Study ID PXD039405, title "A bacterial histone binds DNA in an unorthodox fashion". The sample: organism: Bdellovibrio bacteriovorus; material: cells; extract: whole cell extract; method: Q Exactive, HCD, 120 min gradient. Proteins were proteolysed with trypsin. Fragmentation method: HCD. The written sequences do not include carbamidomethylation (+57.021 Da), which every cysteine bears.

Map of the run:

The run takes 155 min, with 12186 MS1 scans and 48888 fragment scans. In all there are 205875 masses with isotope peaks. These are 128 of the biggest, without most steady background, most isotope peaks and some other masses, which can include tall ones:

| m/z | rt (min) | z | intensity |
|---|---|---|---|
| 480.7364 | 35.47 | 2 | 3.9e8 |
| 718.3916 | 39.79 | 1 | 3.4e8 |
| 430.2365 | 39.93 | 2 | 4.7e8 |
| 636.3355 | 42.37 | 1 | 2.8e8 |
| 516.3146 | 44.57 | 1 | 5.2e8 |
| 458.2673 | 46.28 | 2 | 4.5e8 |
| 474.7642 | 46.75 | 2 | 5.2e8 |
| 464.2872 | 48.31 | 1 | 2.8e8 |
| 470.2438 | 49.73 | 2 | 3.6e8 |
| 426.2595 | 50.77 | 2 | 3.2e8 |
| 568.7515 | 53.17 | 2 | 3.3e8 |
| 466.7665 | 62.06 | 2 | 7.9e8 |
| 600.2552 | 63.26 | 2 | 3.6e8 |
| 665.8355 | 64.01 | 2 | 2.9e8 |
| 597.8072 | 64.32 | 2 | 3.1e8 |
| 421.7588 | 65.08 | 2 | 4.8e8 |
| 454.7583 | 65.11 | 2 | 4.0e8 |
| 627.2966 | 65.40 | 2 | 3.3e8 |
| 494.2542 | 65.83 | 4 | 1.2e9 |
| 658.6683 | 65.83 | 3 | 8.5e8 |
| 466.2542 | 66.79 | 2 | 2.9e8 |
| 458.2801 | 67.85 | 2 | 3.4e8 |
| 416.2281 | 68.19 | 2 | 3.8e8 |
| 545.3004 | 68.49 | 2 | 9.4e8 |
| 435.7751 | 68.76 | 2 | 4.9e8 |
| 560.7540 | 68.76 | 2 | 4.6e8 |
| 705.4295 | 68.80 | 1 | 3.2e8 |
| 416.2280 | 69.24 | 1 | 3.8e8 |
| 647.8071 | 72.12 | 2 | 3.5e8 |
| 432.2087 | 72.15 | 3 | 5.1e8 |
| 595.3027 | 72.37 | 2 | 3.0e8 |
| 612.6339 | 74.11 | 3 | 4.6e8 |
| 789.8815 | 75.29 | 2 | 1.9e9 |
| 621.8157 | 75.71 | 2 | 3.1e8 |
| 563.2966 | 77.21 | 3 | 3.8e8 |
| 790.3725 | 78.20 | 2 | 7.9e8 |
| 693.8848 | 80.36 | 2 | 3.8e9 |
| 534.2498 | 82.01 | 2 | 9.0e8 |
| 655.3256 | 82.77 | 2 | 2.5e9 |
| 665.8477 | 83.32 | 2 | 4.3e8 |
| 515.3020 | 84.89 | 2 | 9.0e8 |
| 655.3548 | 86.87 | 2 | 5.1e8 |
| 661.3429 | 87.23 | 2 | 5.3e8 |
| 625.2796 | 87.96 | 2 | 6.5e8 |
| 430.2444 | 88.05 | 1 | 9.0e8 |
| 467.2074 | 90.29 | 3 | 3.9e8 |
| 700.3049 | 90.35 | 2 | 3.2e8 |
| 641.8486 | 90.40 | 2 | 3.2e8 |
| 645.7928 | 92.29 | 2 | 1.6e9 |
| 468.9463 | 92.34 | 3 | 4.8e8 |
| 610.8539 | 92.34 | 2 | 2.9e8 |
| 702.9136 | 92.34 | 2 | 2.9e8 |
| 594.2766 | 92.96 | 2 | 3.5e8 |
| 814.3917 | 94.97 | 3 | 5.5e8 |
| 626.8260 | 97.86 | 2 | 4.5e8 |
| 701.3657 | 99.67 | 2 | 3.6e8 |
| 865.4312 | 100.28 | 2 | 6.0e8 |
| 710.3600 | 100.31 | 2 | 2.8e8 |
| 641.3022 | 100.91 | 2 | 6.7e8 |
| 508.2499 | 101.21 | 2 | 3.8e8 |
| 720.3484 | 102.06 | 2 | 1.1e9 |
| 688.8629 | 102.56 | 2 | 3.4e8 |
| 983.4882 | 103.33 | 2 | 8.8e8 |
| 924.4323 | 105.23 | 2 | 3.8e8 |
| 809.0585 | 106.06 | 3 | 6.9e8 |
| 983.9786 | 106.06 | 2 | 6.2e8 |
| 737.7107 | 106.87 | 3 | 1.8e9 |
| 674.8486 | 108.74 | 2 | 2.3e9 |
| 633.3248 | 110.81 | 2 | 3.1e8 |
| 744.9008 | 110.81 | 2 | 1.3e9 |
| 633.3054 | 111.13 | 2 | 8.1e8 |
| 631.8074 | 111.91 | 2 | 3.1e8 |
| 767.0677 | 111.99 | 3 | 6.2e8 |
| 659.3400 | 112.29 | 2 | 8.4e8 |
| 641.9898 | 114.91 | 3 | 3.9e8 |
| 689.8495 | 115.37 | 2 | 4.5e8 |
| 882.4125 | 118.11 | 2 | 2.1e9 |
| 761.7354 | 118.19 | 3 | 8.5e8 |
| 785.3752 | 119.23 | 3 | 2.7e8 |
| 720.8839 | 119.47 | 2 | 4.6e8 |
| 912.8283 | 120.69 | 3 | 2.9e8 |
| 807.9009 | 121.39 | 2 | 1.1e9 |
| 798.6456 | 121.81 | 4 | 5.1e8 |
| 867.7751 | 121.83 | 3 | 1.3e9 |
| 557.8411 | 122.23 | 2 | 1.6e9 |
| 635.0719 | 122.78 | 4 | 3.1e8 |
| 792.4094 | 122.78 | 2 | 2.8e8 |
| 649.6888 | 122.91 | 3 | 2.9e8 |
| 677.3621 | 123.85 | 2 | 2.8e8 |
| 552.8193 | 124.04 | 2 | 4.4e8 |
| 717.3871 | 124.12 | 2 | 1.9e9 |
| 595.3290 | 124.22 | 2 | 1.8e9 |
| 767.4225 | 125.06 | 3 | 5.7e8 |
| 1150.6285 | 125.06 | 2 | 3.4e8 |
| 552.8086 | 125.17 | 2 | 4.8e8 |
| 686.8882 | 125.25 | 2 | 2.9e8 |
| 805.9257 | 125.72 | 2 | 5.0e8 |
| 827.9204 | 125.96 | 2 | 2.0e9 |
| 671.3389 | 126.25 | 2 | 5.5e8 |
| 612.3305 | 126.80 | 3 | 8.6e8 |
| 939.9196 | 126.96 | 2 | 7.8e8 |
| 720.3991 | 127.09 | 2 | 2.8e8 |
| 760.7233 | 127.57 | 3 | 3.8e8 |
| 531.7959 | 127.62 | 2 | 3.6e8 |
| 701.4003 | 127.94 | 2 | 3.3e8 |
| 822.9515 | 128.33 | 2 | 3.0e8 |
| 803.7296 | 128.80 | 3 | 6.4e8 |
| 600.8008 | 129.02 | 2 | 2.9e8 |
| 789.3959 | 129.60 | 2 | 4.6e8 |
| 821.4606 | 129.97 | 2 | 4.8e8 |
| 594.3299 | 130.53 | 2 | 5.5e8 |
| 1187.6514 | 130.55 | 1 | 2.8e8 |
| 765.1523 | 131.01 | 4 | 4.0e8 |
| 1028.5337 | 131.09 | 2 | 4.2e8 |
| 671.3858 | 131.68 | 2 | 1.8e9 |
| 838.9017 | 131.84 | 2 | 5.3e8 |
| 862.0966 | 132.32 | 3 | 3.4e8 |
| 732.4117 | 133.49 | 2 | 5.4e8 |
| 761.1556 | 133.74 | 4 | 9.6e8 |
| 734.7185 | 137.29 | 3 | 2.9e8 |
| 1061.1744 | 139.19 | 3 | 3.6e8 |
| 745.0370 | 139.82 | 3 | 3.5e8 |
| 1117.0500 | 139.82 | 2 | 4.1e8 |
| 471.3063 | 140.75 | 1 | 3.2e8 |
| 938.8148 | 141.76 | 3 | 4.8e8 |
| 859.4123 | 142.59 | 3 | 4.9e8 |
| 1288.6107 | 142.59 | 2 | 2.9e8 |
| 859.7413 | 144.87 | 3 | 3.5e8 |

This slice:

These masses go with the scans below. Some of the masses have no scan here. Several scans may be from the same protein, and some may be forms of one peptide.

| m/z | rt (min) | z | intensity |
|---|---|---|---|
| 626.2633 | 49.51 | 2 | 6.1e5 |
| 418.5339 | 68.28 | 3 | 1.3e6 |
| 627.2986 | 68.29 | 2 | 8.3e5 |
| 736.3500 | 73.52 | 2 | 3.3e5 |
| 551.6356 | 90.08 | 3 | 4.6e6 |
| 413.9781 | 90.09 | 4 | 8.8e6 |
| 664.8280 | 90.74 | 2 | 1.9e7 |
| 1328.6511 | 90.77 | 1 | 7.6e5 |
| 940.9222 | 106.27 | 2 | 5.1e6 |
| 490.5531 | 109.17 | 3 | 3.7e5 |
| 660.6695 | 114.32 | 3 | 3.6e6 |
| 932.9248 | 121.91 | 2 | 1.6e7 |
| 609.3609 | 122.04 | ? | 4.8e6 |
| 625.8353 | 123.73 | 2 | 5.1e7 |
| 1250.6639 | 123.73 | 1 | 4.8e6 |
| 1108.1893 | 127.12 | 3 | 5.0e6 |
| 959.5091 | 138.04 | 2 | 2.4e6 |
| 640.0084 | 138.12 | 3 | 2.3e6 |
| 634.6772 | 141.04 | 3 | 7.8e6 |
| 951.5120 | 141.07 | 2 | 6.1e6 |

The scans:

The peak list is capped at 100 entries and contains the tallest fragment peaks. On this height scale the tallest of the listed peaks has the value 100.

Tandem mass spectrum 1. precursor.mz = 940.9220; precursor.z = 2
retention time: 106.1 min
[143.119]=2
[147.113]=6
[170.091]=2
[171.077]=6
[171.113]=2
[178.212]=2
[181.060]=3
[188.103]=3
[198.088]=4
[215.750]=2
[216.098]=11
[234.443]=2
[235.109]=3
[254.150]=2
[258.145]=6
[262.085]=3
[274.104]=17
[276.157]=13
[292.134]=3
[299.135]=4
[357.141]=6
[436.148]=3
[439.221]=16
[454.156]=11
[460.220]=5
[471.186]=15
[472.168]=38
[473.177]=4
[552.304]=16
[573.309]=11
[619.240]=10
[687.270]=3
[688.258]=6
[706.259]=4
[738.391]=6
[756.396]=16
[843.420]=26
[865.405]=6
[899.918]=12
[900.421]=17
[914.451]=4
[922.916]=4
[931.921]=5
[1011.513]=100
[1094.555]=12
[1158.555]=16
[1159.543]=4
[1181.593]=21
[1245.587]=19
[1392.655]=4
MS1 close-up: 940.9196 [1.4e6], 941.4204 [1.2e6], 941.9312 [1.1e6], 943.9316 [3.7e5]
Marked peaks: 147.113 (y1 +K); 276.157 (y2 +E); 439.221 (y3 +Y); 552.304 (y4 +L); 756.396 (y6 +GF); 843.420 (y7 +S); 914.451 (y8 +A); 1011.513 (y9 +P); 1158.555 (y10 +M[Oxidation]); 1245.587 (y11 +S); 1392.655 (y12 +F); 216.098 (b2 +QS); 258.145 (y2-H2O); 738.391 (y6-H2O); 1094.555 (y10-CH4SO); 1181.593 (y11-CH4SO); 198.088 (b2-H2O); 299.135 (b3-H2O); 357.141 (b4-NH3); 471.186 (b5-H2O); 472.168 (b5-NH3); 619.240 (b6-NH3); 706.259 (b7-NH3); 188.103 (a2); 931.921 (parent-H2O²⁺); 235.109 (FS internal); 274.104 (TGD internal); 460.220 (PASGF internal); 573.309 (PASGFL internal)
Best match: QSTGDFSM[Oxidation]PASGFLYEK, probability 0.99
Source protein: Putative inactivated Zn-dependent peptidase, PMBA ortholog (pmbA, Q6MPA0)

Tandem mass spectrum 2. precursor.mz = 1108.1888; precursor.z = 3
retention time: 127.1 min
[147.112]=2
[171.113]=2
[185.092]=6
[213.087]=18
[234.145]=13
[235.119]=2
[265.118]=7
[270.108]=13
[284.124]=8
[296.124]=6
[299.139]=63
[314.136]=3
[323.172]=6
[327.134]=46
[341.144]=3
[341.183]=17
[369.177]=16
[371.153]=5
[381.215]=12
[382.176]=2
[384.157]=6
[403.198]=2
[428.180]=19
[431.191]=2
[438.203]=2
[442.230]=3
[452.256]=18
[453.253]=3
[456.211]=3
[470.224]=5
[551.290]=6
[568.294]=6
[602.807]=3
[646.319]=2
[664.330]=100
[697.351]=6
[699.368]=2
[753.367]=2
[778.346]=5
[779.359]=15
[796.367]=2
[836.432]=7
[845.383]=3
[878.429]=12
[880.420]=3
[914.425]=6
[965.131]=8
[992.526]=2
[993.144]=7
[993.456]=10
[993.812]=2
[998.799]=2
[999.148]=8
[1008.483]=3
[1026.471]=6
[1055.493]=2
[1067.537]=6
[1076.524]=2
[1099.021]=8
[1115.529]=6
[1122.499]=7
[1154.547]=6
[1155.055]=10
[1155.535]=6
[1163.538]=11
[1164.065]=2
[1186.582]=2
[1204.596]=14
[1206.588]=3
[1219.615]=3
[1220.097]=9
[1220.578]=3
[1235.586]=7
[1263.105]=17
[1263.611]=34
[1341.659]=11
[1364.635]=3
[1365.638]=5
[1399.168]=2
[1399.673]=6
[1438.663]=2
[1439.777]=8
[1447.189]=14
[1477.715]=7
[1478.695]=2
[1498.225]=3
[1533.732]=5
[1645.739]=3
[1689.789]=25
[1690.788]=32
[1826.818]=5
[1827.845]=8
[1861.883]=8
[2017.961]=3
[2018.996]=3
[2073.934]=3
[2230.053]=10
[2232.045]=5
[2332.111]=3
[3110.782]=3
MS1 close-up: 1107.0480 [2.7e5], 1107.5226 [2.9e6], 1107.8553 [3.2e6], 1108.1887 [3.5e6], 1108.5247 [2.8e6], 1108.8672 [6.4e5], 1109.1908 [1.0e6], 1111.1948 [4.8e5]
Marked peaks: none
Best match: unknown

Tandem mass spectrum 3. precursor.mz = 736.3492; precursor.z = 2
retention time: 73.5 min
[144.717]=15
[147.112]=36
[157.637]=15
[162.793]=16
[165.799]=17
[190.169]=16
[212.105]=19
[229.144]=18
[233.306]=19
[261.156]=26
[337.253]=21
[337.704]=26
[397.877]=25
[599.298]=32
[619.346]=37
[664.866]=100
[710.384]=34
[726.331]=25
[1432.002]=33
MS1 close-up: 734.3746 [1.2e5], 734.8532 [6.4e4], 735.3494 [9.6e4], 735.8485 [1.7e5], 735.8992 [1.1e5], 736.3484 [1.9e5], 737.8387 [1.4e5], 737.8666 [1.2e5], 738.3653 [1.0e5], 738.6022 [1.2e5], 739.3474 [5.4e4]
Marked peaks: none
Best match: not identified

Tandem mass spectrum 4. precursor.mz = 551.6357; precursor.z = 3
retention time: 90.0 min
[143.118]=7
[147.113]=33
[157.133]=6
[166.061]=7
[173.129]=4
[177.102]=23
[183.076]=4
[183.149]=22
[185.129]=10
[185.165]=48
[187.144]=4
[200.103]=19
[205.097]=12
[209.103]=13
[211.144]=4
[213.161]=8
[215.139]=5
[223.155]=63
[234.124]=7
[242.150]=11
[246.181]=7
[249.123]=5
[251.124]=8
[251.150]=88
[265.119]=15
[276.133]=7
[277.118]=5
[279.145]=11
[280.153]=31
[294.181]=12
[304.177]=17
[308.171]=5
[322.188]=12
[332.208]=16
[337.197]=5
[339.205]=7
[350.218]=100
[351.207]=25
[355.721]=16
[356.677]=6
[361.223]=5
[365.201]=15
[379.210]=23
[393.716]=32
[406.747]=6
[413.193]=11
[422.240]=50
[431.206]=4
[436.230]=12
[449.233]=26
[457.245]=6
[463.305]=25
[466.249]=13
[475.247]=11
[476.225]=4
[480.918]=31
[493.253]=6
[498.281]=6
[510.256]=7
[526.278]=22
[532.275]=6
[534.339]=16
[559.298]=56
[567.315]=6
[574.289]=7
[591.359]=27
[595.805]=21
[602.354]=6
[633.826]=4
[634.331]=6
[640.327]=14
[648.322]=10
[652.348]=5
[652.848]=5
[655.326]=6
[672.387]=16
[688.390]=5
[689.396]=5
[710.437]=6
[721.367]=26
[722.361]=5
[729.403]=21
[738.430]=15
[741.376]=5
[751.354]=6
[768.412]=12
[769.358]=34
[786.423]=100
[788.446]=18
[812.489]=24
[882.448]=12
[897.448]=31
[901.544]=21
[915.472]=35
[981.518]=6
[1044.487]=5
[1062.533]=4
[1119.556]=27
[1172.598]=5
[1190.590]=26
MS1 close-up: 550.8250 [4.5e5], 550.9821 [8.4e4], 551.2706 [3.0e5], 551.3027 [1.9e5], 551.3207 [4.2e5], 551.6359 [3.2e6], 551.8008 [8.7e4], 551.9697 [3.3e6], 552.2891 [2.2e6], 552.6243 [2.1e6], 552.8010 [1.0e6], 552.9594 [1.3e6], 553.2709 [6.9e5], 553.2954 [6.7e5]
Marked peaks: 147.113 (y1 +K); 294.181 (y2 +F); 351.207 (y3 +G); 422.240 (y4 +A); 559.298 (y5 +H); 280.153 (y5²⁺); 672.387 (y6 +L); 729.403 (y7 +G); 365.201 (y7²⁺); 786.423 (y8 +G); 393.716 (y8²⁺); 915.472 (y9 +E); 1062.533 (y10 +F); 1119.556 (y11 +G); 1190.590 (y12 +A); 595.805 (y12²⁺); 652.348 (y13²⁺ +L); 480.918 (y14³⁺ +H); 213.161 (b2 +VI); 350.218 (b3 +H); 463.305 (b4 +L); 534.339 (b5 +A); 591.359 (b6 +G); 738.430 (b7 +F); 981.518 (b10 +EGG); 897.448 (y9-H2O); 449.233 (y9-H2O²⁺); 1172.598 (y12-H2O); 768.412 (y15-H2O²⁺); 332.208 (b3-H2O); 185.165 (a2); 710.437 (a7); 157.133 (LA-CO internal); 177.102 (GF-CO internal); 185.129 (LA internal); 205.097 (GF internal); 209.103 (HA internal); 223.155 (IH-CO internal); 242.150 (LAG internal); 249.123 (FE-CO internal); 251.150 (IH internal); 276.133 (AGF internal); 277.118 (FE internal); 308.171 (GLH internal); 322.188 (HLA internal); 379.210 (HLAG internal); 413.193 (HAGF internal); 652.848 (y13²⁺+i)
Best match: VIHLAGFEGGLHAGFK, probability 0.99
Source protein: Putative inactivated Zn-dependent peptidase, PMBA ortholog (pmbA, Q6MPA0)

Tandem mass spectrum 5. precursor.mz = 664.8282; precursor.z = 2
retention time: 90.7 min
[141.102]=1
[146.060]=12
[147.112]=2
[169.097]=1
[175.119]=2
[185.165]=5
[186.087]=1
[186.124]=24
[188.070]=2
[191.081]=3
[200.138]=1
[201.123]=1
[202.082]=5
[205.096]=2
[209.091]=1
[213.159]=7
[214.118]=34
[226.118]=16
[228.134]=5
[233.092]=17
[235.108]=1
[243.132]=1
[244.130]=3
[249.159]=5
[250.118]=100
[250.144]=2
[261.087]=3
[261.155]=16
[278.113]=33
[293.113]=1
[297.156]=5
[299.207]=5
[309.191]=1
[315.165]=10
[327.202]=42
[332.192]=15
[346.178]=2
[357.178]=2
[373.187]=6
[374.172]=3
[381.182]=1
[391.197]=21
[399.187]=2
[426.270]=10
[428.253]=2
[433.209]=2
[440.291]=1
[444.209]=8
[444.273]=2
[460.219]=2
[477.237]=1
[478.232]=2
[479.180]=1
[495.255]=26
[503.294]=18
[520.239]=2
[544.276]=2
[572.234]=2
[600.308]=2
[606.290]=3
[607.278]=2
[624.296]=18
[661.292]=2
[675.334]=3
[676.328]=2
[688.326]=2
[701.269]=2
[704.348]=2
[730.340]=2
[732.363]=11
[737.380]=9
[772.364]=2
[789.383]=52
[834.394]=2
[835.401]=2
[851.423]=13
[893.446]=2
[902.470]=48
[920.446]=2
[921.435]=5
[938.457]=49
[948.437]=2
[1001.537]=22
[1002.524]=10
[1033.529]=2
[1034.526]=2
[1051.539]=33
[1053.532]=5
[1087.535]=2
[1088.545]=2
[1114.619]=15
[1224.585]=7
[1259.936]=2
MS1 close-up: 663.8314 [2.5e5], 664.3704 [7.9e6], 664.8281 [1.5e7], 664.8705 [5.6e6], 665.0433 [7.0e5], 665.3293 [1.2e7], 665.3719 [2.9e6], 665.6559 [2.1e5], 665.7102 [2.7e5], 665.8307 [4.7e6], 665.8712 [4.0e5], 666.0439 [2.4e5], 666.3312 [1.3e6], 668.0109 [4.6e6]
Marked peaks: 147.112 (y1 +K); 261.155 (y2 +N); 332.192 (y3 +A); 495.255 (y4 +Y); 624.296 (y5 +E); 737.380 (y6 +L); 851.423 (y7 +N); 938.457 (y8 +S); 1051.539 (y9 +L); 278.113 (b2 +NY); 391.197 (b3 +L); 478.232 (b4 +S); 834.394 (b7 +NLE); 244.130 (y2-NH3); 315.165 (y3-NH3); 606.290 (y5-H2O); 920.446 (y8-H2O); 921.435 (y8-NH3); 1033.529 (y9-H2O); 261.087 (b2-NH3); 373.187 (b3-H2O); 374.172 (b3-NH3); 460.219 (b4-H2O); 688.326 (b6-NH3); 250.118 (a2); 186.087 (AN internal); 200.138 (NL-CO internal); 201.123 (LS internal); 202.082 (SN internal); 228.134 (NL internal); 235.108 (YA internal); 243.132 (LE internal); 293.113 (EY internal); 357.178 (NLE internal); 428.253 (LSNL internal); 444.209 (SNLE internal); 477.237 (LEYA internal); 520.239 (NLEY internal); 1034.526 (y9-H2O+i)
Best match: NYLSNLEYANK, probability 0.99
Source protein: Putative inactivated Zn-dependent peptidase, PMBA ortholog (pmbA, Q6MPA0)
Likely also present: NVLVIGGGDGGTIR, 2+, precursor 664.37. Ions: 175.119 (y1); 214.118 (b2); 327.202 (b3); 426.270 (b4); 503.294 (y5); 732.363 (y8); 789.383 (y9); 902.470 (y10); 1001.537 (y11); 1114.619 (y12)

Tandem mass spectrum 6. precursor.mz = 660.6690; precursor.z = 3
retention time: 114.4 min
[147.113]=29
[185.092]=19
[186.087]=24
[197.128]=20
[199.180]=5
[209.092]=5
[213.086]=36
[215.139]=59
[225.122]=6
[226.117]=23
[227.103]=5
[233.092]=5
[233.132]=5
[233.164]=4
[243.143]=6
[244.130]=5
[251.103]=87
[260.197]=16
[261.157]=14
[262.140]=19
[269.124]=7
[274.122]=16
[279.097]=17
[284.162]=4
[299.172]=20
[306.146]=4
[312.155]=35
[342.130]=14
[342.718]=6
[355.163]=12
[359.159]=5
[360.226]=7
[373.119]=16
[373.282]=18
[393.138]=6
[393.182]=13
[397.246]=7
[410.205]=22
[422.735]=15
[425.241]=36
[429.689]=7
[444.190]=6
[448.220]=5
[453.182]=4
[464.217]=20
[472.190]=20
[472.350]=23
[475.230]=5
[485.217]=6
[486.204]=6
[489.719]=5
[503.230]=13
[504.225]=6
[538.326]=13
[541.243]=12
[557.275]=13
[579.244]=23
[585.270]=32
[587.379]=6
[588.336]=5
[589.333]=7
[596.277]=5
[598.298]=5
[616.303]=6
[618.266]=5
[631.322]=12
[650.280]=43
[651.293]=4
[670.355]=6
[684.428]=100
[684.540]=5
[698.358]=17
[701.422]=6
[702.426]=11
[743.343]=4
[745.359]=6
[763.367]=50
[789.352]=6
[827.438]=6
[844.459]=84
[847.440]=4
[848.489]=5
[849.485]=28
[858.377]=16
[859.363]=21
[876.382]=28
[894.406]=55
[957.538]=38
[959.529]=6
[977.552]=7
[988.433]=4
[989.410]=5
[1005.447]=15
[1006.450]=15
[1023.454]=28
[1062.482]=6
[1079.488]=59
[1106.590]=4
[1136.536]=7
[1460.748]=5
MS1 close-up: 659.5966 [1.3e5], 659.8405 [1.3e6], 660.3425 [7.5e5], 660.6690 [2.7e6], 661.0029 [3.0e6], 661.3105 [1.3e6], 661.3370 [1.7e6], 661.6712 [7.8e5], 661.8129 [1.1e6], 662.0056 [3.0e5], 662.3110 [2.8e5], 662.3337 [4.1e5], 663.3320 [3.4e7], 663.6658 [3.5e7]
Marked peaks: 147.113 (y1 +K); 260.197 (y2 +I); 373.282 (y3 +L); 472.350 (y4 +V); 587.379 (y5 +D); 684.428 (y6 +P); 342.718 (y6²⁺); 844.459 (y7 +C); 422.735 (y7²⁺); 957.538 (y8 +I); 279.097 (b2 +DY); 393.138 (b3 +N); 789.352 (b7); 876.382 (b8 +S); 1023.454 (b9 +F); 1136.536 (b10 +I); 827.438 (y7-NH3); 858.377 (b8-H2O); 859.363 (b8-NH3); 429.689 (b8-H2O²⁺); 1005.447 (b9-H2O); 251.103 (a2); 269.124 (PGN internal); 312.155 (PDV internal); 373.119 (CPD internal); 425.241 (PDVL internal); 472.190 (CPDV internal); 486.204 (ICPD internal); 538.326 (PDVLI internal); 1006.450 (b9-H2O+i)
Best match: DYNKPGNSFICPDVLIK, probability 0.99
Source protein: Putative inactivated Zn-dependent peptidase, PMBA ortholog (pmbA, Q6MPA0)
Likely also present: DPEQFIEVVNK, 2+, precursor 659.34. Ions: 213.086 (b2); 261.157 (y2); 342.130 (b3); 360.226 (y3); 588.336 (y5); 701.422 (y6); 848.489 (y7)

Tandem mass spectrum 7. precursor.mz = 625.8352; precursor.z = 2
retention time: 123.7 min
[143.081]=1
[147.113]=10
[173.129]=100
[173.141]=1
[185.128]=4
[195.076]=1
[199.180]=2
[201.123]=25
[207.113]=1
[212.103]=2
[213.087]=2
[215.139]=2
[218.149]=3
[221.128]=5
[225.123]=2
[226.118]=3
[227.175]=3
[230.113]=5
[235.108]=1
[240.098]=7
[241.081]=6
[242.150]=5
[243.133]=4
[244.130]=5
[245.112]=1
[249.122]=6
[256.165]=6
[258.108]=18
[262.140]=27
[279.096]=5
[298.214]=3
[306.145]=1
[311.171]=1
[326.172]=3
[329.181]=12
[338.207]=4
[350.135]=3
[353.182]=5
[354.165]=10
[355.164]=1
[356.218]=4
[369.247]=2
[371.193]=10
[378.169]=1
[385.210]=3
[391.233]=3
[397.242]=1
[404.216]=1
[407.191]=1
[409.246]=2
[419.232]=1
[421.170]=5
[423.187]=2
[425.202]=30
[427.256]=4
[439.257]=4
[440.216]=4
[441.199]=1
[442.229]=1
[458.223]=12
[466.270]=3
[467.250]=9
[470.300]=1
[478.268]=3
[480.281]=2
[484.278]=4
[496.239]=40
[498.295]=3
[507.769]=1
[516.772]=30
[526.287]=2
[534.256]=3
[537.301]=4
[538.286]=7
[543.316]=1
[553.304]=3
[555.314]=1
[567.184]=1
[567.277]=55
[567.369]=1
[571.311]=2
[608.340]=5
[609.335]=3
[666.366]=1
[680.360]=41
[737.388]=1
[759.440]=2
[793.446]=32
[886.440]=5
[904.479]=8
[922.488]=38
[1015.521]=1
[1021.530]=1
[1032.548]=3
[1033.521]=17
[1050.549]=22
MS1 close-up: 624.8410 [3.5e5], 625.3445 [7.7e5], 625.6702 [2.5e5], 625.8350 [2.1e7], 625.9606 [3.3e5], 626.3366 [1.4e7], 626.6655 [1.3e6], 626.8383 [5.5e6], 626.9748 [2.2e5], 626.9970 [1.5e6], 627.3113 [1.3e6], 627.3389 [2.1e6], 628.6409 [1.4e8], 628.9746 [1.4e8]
Marked peaks: 147.113 (y1 +K); 262.140 (y2 +D); 425.202 (y3 +Y); 496.239 (y4 +A); 567.277 (y5 +A); 680.360 (y6 +L); 793.446 (y7 +L); 922.488 (y8 +E); 1050.549 (y9 +Q); 201.123 (b2 +SL); 329.181 (b3 +Q); 458.223 (b4 +E); 571.311 (b5 +L); 244.130 (y2-H2O); 245.112 (y2-NH3); 407.191 (y3-H2O); 904.479 (y8-H2O); 1033.521 (y9-NH3); 516.772 (y9-H2O²⁺); 311.171 (b3-H2O); 440.216 (b4-H2O); 441.199 (b4-NH3); 173.129 (a2); 543.316 (a5); 143.081 (AA internal); 185.128 (LA internal); 199.180 (LL-CO internal); 207.113 (AY-CO internal); 215.139 (EL-CO internal); 225.123 (EL-H2O internal); 227.175 (LL internal); 230.113 (QE-CO internal); 235.108 (AY internal); 240.098 (QE-H2O internal); 242.150 (LQ internal); 243.133 (EL internal); 256.165 (LAA internal); 258.108 (QE internal); 279.096 (YD internal); 298.214 (LLA internal); 306.145 (AAY internal); 338.207 (ELL-H2O internal); 350.135 (AYD internal); 353.182 (LQE-H2O internal); 356.218 (ELL internal); 369.247 (LLAA internal); 371.193 (LQE internal); 419.232 (LAAY internal); 421.170 (AAYD internal); 427.256 (ELLA internal); 484.278 (LQEL internal)
Best match: SLQELLAAYDK, probability 0.99
Source protein: Putative inactivated Zn-dependent peptidase, PMBA ortholog (pmbA, Q6MPA0)

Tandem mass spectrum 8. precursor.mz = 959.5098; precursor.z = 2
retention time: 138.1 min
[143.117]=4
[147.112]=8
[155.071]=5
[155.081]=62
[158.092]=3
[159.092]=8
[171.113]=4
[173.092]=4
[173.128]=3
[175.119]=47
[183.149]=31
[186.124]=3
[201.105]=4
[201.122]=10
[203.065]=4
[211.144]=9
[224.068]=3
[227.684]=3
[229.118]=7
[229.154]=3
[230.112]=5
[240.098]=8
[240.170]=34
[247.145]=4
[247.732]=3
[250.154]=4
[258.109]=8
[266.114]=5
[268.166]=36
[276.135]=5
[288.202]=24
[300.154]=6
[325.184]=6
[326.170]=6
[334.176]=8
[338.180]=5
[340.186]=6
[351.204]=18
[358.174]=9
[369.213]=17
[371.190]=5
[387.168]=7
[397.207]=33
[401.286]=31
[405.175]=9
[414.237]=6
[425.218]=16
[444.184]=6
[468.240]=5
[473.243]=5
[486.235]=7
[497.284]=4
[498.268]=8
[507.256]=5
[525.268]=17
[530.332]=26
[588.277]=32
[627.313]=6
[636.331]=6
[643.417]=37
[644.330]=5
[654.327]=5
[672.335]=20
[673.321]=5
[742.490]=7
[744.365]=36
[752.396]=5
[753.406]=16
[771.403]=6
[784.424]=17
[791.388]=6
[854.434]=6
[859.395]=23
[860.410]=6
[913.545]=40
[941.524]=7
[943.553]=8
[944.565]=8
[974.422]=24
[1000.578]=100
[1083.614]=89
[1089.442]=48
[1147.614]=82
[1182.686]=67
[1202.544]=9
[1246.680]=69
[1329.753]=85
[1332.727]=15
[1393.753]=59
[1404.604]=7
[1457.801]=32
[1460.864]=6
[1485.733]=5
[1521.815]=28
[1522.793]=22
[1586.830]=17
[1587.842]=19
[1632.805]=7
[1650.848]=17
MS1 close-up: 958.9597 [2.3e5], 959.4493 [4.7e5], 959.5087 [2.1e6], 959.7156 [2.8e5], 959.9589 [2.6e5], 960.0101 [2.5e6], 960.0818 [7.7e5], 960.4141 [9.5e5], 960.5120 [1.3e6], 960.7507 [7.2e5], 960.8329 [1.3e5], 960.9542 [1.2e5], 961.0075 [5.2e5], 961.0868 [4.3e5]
Marked peaks: 175.119 (y1 +R); 288.202 (y2 +L); 401.286 (y3 +L); 530.332 (y4 +E); 643.417 (y5 +L); 742.490 (y6 +V); 913.545 (y8 +GN); 1000.578 (y9 +S); 1147.614 (y10 +M[Oxidation]); 1246.680 (y11 +V); 1393.753 (y12 +F); 1521.815 (y13 +Q); 1650.848 (y14 +E); 155.081 (b2 +GP); 268.166 (b3 +I); 397.207 (b4 +E); 525.268 (b5 +Q); 672.335 (b6 +F); 771.403 (b7 +V); 158.092 (y1-NH3); 1083.614 (y10-CH4SO); 1182.686 (y11-CH4SO); 1329.753 (y12-CH4SO); 1457.801 (y13-CH4SO); 752.396 (y13-H2O²⁺); 250.154 (b3-H2O); 507.256 (b5-H2O); 654.327 (b6-H2O); 240.170 (a3); 369.213 (a4); 183.149 (PI-CO internal); 211.144 (PI internal); 240.098 (EQ-H2O internal); 247.145 (FV internal); 258.109 (EQ internal); 276.135 (QF internal); 340.186 (PIE internal); 358.174 (SGNV internal); 371.190 (IEQ internal); 387.168 (EQF-H2O internal); 405.175 (EQF internal)
Best match: GPIEQFVM[Oxidation]SGNVLELLR, probability 0.99
Source protein: Putative inactivated Zn-dependent peptidase, PMBA ortholog (pmbA, Q6MPA0)
Likely also present: AGTDSLFQTGFDFSDSLDDDGVYSYR, 3+, precursor 960.08. Ions: 230.112 (b3); 338.180 (y2); 588.277 (y4); 744.365 (y6); 859.395 (y7); 974.422 (y8); 1089.442 (y9)

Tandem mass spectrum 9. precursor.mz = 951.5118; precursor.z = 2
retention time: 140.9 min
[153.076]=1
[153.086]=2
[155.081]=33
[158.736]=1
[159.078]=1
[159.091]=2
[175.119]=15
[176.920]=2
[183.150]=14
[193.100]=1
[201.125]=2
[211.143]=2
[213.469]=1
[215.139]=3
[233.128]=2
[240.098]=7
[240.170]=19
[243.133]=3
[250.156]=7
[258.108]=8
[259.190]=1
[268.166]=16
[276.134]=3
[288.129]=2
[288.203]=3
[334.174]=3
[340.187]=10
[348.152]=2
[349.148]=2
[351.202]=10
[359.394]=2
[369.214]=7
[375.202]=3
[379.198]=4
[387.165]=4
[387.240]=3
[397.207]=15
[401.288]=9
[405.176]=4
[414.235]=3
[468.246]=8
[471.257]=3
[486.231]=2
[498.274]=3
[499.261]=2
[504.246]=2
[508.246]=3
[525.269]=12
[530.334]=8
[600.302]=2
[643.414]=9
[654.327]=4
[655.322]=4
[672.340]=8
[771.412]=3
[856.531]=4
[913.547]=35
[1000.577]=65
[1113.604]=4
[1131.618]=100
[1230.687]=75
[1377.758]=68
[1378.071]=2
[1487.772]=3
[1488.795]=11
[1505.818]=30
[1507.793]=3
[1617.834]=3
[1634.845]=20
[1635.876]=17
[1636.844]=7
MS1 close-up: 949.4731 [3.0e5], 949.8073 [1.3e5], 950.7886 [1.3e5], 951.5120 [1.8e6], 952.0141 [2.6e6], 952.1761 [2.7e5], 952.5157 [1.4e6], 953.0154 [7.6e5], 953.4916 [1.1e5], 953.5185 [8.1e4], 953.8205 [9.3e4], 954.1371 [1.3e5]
Against scan 8, the neutral mass is about 16.00 Da lighter. Recurring here: that scan's b7, y1, y2, y3, y4, y5, y8 and y9. Moved by the same mass: that scan's y10 to 1131.618, y11 to 1230.687, y12 to 1377.758, y13 to 1505.818, y14 to 1634.845.
Marked peaks: 175.119 (y1 +R); 288.203 (y2 +L); 401.288 (y3 +L); 530.334 (y4 +E); 643.414 (y5 +L); 856.531 (y7 +NV); 913.547 (y8 +G); 1000.577 (y9 +S); 1131.618 (y10 +M); 1230.687 (y11 +V); 1377.758 (y12 +F); 1505.818 (y13 +Q); 1634.845 (y14 +E); 155.081 (b2 +GP); 268.166 (b3 +I); 397.207 (b4 +E); 525.269 (b5 +Q); 672.340 (b6 +F); 771.412 (b7 +V); 1113.604 (y10-H2O); 1488.795 (y13-NH3); 1617.834 (y14-NH3); 250.156 (b3-H2O); 379.198 (b4-H2O); 508.246 (b5-NH3); 654.327 (b6-H2O); 240.170 (a3); 369.214 (a4); 183.150 (PI-CO internal); 211.143 (PI internal); 215.139 (IE-CO internal); 240.098 (EQ-H2O internal); 243.133 (IE internal); 258.108 (EQ internal); 276.134 (QF internal); 340.187 (PIE internal); 375.202 (QFV internal); 387.165 (EQF-H2O internal); 405.176 (EQF internal); 468.246 (PIEQ internal); 504.246 (EQFV internal)
Best match: GPIEQFVMSGNVLELLR, probability 0.99
Source protein: Putative inactivated Zn-dependent peptidase, PMBA ortholog (pmbA, Q6MPA0)

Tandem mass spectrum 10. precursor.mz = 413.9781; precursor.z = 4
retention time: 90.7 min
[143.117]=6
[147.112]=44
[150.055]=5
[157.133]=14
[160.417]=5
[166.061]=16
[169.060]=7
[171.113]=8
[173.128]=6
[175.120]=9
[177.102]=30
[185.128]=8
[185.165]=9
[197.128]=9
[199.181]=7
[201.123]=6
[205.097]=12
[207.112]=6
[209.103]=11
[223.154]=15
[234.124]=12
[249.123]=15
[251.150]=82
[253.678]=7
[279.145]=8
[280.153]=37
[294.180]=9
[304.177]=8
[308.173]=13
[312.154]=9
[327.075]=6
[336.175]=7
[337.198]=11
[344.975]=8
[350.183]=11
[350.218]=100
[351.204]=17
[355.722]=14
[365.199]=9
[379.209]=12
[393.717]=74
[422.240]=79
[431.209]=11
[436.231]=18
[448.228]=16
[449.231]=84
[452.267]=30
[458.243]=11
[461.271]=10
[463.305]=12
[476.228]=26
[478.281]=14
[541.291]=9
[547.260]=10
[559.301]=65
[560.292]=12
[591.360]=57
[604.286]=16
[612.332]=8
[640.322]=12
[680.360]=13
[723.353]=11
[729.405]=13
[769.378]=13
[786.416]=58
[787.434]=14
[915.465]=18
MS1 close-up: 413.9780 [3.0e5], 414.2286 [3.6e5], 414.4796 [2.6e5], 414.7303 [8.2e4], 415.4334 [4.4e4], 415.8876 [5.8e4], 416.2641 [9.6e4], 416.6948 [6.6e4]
The same neutral mass as scan 4, in a different charge state. The peaks in common include that scan's y4, y5, y5²⁺, y7, y7²⁺, y8, y8²⁺ and y9.
Marked peaks: 147.112 (y1 +K); 294.180 (y2 +F); 351.204 (y3 +G); 422.240 (y4 +A); 559.301 (y5 +H); 280.153 (y5²⁺); 729.405 (y7 +GL); 365.199 (y7²⁺); 786.416 (y8 +G); 393.717 (y8²⁺); 915.465 (y9 +E); 458.243 (y9²⁺); 560.292 (y11²⁺ +GF); 350.218 (b3 +VIH); 463.305 (b4 +L); 591.360 (b6 +AG); 680.360 (b14²⁺); 449.231 (y9-H2O²⁺); 185.165 (a2); 143.117 (GL-CO internal); 157.133 (LA-CO internal); 171.113 (GL internal); 177.102 (GF-CO internal); 185.128 (LA internal); 205.097 (GF internal); 209.103 (HA internal); 223.154 (IH-CO internal); 251.150 (IH internal); 308.173 (GLH internal); 379.209 (HLAG internal)
Best match: VIHLAGFEGGLHAGFK, probability 0.99
Source protein: Putative inactivated Zn-dependent peptidase, PMBA ortholog (pmbA, Q6MPA0)

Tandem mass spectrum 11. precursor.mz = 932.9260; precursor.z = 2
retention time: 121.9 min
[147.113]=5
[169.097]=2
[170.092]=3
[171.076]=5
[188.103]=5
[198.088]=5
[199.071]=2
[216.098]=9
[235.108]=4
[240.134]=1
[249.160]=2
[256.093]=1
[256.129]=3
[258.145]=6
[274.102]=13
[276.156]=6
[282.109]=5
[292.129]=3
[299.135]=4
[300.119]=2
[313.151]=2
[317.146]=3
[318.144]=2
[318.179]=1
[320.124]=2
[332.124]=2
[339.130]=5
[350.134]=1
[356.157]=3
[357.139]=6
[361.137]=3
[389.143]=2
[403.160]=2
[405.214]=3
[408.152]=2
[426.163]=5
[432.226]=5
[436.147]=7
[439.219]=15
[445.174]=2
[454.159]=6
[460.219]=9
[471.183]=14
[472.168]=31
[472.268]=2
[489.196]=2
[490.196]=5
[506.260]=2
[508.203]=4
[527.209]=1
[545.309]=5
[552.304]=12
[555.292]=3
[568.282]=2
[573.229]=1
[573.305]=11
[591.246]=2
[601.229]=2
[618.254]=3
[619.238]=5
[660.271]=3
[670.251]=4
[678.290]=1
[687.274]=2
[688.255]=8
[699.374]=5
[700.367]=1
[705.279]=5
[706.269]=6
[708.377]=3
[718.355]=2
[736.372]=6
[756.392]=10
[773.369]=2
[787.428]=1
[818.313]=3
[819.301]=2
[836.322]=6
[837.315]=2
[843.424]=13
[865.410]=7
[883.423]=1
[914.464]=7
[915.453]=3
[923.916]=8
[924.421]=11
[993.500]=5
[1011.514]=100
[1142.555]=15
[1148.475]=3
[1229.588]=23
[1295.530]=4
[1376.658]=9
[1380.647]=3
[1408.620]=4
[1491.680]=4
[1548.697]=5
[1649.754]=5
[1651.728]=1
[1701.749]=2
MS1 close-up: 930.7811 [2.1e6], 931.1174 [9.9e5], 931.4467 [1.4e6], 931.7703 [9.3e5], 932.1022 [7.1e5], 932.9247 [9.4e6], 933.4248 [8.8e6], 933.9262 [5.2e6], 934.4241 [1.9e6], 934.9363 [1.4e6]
Compared with scan 1, this peptide measures about 15.99 Da lighter. Recurring here: scan 1's y1, y2, y3, y4, y6, y7, y8 and y9. Moved by the same mass: scan 1's y10 to 1142.555, y11 to 1229.588, y12 to 1376.658.
Marked peaks: 147.113 (y1 +K); 276.156 (y2 +E); 439.219 (y3 +Y); 552.304 (y4 +L); 699.374 (y5 +F); 756.392 (y6 +G); 843.424 (y7 +S); 914.464 (y8 +A); 1011.514 (y9 +P); 506.260 (y9²⁺); 1142.555 (y10 +M); 1229.588 (y11 +S); 1376.658 (y12 +F); 1491.680 (y13 +D); 1548.697 (y14 +G); 1649.754 (y15 +T); 216.098 (b2 +QS); 317.146 (b3 +T); 489.196 (b5 +GD); 258.145 (y2-H2O); 993.500 (y9-H2O); 198.088 (b2-H2O); 199.071 (b2-NH3); 299.135 (b3-H2O); 300.119 (b3-NH3); 356.157 (b4-H2O); 357.139 (b4-NH3); 471.183 (b5-H2O); 472.168 (b5-NH3); 618.254 (b6-H2O); 619.238 (b6-NH3); 705.279 (b7-H2O); 706.269 (b7-NH3); 836.322 (b8-H2O); 837.315 (b8-NH3); 1148.475 (b12-H2O); 1295.530 (b13-H2O); 1408.620 (b14-H2O); 188.103 (a2); 923.916 (parent-H2O²⁺); 924.421 (parent-NH3²⁺); 169.097 (PA internal); 235.108 (FS internal); 256.093 (TGD-H2O internal); 256.129 (PAS internal); 274.102 (TGD internal); 292.129 (SGF internal); 313.151 (PASG internal); 318.179 (GFL internal); 320.124 (GDF internal); 332.124 (DFS-H2O internal); 350.134 (DFS internal); 361.137 (STGD internal); 405.214 (SGFL internal); 460.219 (PASGF internal); 573.305 (PASGFL internal)
Best match: QSTGDFSMPASGFLYEK, probability 0.99
Source protein: Putative inactivated Zn-dependent peptidase, PMBA ortholog (pmbA, Q6MPA0)

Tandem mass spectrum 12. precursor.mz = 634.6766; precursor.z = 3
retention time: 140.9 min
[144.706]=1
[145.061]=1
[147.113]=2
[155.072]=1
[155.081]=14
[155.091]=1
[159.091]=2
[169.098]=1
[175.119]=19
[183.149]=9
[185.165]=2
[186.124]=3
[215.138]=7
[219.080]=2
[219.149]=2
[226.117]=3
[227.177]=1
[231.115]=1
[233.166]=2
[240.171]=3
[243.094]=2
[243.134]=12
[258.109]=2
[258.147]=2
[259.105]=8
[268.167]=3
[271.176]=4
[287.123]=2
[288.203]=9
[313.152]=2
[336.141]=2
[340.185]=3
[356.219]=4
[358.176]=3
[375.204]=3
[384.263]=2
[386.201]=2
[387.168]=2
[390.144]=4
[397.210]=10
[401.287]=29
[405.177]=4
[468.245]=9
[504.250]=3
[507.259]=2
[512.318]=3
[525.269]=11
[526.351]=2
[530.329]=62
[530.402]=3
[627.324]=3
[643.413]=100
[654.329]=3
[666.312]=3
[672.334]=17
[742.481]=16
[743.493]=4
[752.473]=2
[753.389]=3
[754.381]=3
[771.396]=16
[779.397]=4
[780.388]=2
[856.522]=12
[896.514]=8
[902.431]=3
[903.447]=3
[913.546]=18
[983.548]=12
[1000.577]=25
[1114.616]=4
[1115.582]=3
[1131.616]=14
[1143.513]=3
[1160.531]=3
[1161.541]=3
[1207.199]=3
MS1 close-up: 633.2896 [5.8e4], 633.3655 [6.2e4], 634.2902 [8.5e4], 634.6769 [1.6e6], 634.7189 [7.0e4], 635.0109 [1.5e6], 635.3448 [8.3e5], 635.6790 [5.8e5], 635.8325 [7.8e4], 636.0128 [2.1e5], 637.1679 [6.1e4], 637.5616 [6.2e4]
Same neutral mass as scan 9, in a different charge state and at about the same time. Recurring here: scan 9's y2, y3, y4, y5, y7, y8, y9 and y10.
Marked peaks: 175.119 (y1 +R); 288.203 (y2 +L); 401.287 (y3 +L); 530.329 (y4 +E); 643.413 (y5 +L); 742.481 (y6 +V); 856.522 (y7 +N); 913.546 (y8 +G); 1000.577 (y9 +S); 1131.616 (y10 +M); 155.081 (b2 +GP); 268.167 (b3 +I); 397.210 (b4 +E); 525.269 (b5 +Q); 672.334 (b6 +F); 771.396 (b7 +V); 1160.531 (b11); 271.176 (y2-NH3); 384.263 (y3-NH3); 512.318 (y4-H2O); 896.514 (y8-NH3); 983.548 (y9-NH3); 507.259 (b5-H2O); 654.329 (b6-H2O); 753.389 (b7-H2O); 754.381 (b7-NH3); 1143.513 (b11-NH3); 240.171 (a3); 145.061 (SG internal); 215.138 (IE-CO internal); 219.080 (MS internal); 227.177 (LL internal); 231.115 (VM internal); 243.134 (IE internal); 258.109 (EQ internal); 259.105 (SGN internal); 340.185 (PIE internal); 356.219 (LEL internal); 375.204 (QFV internal); 387.168 (EQF-H2O internal); 390.144 (MSGN internal); 405.177 (EQF internal); 468.245 (PIEQ internal); 1161.541 (b11+i)
Best match: GPIEQFVMSGNVLELLR, probability 0.99
Source protein: Putative inactivated Zn-dependent peptidase, PMBA ortholog (pmbA, Q6MPA0)

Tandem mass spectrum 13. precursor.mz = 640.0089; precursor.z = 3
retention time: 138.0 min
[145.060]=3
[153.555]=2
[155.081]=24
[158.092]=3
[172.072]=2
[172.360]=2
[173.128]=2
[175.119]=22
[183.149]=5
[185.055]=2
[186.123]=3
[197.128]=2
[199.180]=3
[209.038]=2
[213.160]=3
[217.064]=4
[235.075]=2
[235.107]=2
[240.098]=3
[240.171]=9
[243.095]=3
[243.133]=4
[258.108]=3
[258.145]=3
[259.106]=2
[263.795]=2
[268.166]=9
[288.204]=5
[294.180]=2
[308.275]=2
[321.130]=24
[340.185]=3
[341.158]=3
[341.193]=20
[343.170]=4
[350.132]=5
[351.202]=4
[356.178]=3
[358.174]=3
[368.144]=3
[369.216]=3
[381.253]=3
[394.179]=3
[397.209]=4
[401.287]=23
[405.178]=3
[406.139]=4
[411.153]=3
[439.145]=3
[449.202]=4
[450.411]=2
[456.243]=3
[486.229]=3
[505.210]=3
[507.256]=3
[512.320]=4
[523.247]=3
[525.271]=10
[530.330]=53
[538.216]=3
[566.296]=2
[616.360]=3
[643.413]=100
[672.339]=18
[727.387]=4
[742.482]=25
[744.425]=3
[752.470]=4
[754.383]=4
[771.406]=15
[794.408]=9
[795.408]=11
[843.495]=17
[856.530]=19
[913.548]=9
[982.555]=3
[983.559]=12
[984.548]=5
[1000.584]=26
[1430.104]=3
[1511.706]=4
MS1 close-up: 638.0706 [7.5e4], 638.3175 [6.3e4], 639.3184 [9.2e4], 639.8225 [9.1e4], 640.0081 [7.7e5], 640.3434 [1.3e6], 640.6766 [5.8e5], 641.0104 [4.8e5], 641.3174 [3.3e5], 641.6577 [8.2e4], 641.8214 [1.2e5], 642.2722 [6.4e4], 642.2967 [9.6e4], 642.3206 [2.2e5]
The same neutral mass as scan 8, in a different charge state and at about the same time. Shared peaks include scan 8's y1, y2, y3, y4, y5, y6, y8 and y9.
Marked peaks: 175.119 (y1 +R); 288.204 (y2 +L); 401.287 (y3 +L); 530.330 (y4 +E); 643.413 (y5 +L); 742.482 (y6 +V); 856.530 (y7 +N); 913.548 (y8 +G); 1000.584 (y9 +S); 155.081 (b2 +GP); 268.166 (b3 +I); 397.209 (b4 +E); 525.271 (b5 +Q); 672.339 (b6 +F); 771.406 (b7 +V); 158.092 (y1-NH3); 512.320 (y4-H2O); 983.559 (y9-NH3); 507.256 (b5-H2O); 754.383 (b7-NH3); 240.171 (a3); 369.216 (a4); 145.060 (SG internal); 172.072 (GN internal); 213.160 (VL internal); 217.064 (M[Oxidation]S-H2O internal); 235.075 (M[Oxidation]S internal); 240.098 (EQ-H2O internal); 243.133 (IE internal); 258.108 (EQ internal); 259.106 (SGN internal); 340.185 (PIE internal); 358.174 (SGNV internal); 394.179 (FVM[Oxidation] internal); 405.178 (EQF internal); 406.139 (M[Oxidation]SGN internal); 456.243 (NVLE internal)
Best match: GPIEQFVM[Oxidation]SGNVLELLR, probability 0.99
Source protein: Putative inactivated Zn-dependent peptidase, PMBA ortholog (pmbA, Q6MPA0)

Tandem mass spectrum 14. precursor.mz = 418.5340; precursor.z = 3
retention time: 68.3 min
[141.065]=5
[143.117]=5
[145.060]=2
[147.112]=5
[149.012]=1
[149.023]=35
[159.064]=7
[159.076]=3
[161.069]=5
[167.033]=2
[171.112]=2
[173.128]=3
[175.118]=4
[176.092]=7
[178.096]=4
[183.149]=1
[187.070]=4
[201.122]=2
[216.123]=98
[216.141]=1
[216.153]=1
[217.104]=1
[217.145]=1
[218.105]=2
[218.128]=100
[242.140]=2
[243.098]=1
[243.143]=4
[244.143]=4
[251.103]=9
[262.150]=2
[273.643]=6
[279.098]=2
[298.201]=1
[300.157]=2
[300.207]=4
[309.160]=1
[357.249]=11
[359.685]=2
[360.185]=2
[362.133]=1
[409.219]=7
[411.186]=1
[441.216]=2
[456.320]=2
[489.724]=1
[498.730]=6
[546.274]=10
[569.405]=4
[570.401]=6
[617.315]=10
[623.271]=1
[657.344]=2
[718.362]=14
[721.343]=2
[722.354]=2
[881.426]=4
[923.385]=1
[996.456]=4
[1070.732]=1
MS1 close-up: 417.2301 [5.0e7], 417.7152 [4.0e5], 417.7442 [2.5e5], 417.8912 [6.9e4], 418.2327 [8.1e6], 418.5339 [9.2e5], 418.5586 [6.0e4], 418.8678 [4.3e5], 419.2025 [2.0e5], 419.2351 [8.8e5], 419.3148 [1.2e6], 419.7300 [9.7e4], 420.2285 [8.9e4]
Marked peaks: 175.118 (y1 +R); 262.150 (y2 +S); 409.219 (y3 +F); 546.274 (y4 +H); 273.643 (y4²⁺); 617.315 (y5 +A); 309.160 (y5²⁺); 718.362 (y6 +T); 359.685 (y6²⁺); 881.426 (y7 +Y); 441.216 (y7²⁺); 996.456 (y8 +D); 498.730 (y8²⁺); 145.060 (b2 +SG); 244.143 (y2-H2O); 300.157 (y5-H2O²⁺); 489.724 (y8-H2O²⁺)
Best match: SGLDYTAHFSR, probability 0.99
Source protein: Outer membrane protein beta-barrel domain-containing protein (Bd3067, Q6MIT1)

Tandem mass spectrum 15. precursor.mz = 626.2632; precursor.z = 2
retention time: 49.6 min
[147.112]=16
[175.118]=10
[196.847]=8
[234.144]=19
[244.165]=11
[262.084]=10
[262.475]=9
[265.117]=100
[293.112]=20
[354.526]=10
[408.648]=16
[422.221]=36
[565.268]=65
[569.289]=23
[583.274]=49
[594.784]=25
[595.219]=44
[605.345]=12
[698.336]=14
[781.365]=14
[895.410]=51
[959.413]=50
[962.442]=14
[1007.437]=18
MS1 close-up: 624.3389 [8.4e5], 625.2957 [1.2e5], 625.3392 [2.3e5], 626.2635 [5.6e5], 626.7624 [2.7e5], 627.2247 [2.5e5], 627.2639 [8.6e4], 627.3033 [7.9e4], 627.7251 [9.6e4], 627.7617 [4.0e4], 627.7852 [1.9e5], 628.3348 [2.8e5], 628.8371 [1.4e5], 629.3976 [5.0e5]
Marked peaks: 147.112 (y1 +K); 234.144 (y2 +S); 422.221 (y4 +ST); 569.289 (y5 +F); 698.336 (y6 +E); 959.413 (y8 +NM[Oxidation]); 293.112 (b2 +YE); 781.365 (y7-CH4SO); 895.410 (y8-CH4SO); 265.117 (a2); 262.084 (NM[Oxidation] internal)
Best match: YENM[Oxidation]EFSTSK, probability 0.99
Source protein: Outer membrane protein beta-barrel domain-containing protein (Bd3067, Q6MIT1)

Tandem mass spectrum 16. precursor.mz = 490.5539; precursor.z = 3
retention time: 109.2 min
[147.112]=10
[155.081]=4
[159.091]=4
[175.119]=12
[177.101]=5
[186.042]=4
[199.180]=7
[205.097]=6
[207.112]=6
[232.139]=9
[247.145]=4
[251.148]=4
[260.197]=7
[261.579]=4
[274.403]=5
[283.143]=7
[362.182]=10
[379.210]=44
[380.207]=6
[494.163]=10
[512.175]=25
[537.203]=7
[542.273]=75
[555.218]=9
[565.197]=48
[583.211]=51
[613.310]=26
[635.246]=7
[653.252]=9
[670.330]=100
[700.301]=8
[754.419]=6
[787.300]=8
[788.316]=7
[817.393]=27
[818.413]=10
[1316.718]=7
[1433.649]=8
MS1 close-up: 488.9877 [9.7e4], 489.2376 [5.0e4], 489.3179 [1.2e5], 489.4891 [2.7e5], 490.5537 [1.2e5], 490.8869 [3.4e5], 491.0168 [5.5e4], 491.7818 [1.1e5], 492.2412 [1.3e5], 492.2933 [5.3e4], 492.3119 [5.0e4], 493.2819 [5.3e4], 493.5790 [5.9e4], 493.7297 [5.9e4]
Marked peaks: none
Best match: unidentified

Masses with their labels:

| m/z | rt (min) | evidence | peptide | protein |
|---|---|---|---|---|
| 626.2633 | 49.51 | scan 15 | YENM[Oxidation]EFSTSK | Outer membrane protein beta-barrel domain-containing protein (Q6MIT1) |
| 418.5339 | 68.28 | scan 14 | SGLDYTAHFSR | Outer membrane protein beta-barrel domain-containing protein (Q6MIT1) |
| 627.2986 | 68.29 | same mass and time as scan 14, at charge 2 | SGLDYTAHFSR | Outer membrane protein beta-barrel domain-containing protein (Q6MIT1) |
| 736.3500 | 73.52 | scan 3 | unassigned | - |
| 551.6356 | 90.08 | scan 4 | VIHLAGFEGGLHAGFK | pmbA |
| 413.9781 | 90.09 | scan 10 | VIHLAGFEGGLHAGFK | pmbA |
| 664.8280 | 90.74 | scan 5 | NYLSNLEYANK | pmbA |
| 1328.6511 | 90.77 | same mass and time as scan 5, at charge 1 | NYLSNLEYANK | pmbA |
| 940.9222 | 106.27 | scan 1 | QSTGDFSM[Oxidation]PASGFLYEK | pmbA |
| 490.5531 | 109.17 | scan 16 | unassigned | - |
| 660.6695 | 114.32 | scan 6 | DYNKPGNSFICPDVLIK | pmbA |
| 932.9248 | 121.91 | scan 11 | QSTGDFSMPASGFLYEK | pmbA |
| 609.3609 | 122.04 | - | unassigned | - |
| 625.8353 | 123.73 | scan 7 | SLQELLAAYDK | pmbA |
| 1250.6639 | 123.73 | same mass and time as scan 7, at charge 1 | SLQELLAAYDK | pmbA |
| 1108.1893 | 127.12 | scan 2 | unassigned | - |
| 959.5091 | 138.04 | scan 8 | GPIEQFVM[Oxidation]SGNVLELLR | pmbA |
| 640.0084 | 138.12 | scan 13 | GPIEQFVM[Oxidation]SGNVLELLR | pmbA |
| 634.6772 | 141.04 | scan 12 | GPIEQFVMSGNVLELLR | pmbA |
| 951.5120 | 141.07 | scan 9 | GPIEQFVMSGNVLELLR | pmbA |

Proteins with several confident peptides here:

- Scans 1, 4, 5, 6, 7, 8, 9, 10, 11, 12 and 13: 6 peptides of Putative inactivated Zn-dependent peptidase, PMBA ortholog (pmbA, Q6MPA0). These scans cover residues 310-320, 352-395, 400-416 and 424-440 of its 447 residues.
- Scans 14 and 15: 2 peptides of Outer membrane protein beta-barrel domain-containing protein (Bd3067, Q6MIT1). These scans cover residues 90-110 of its 216 residues.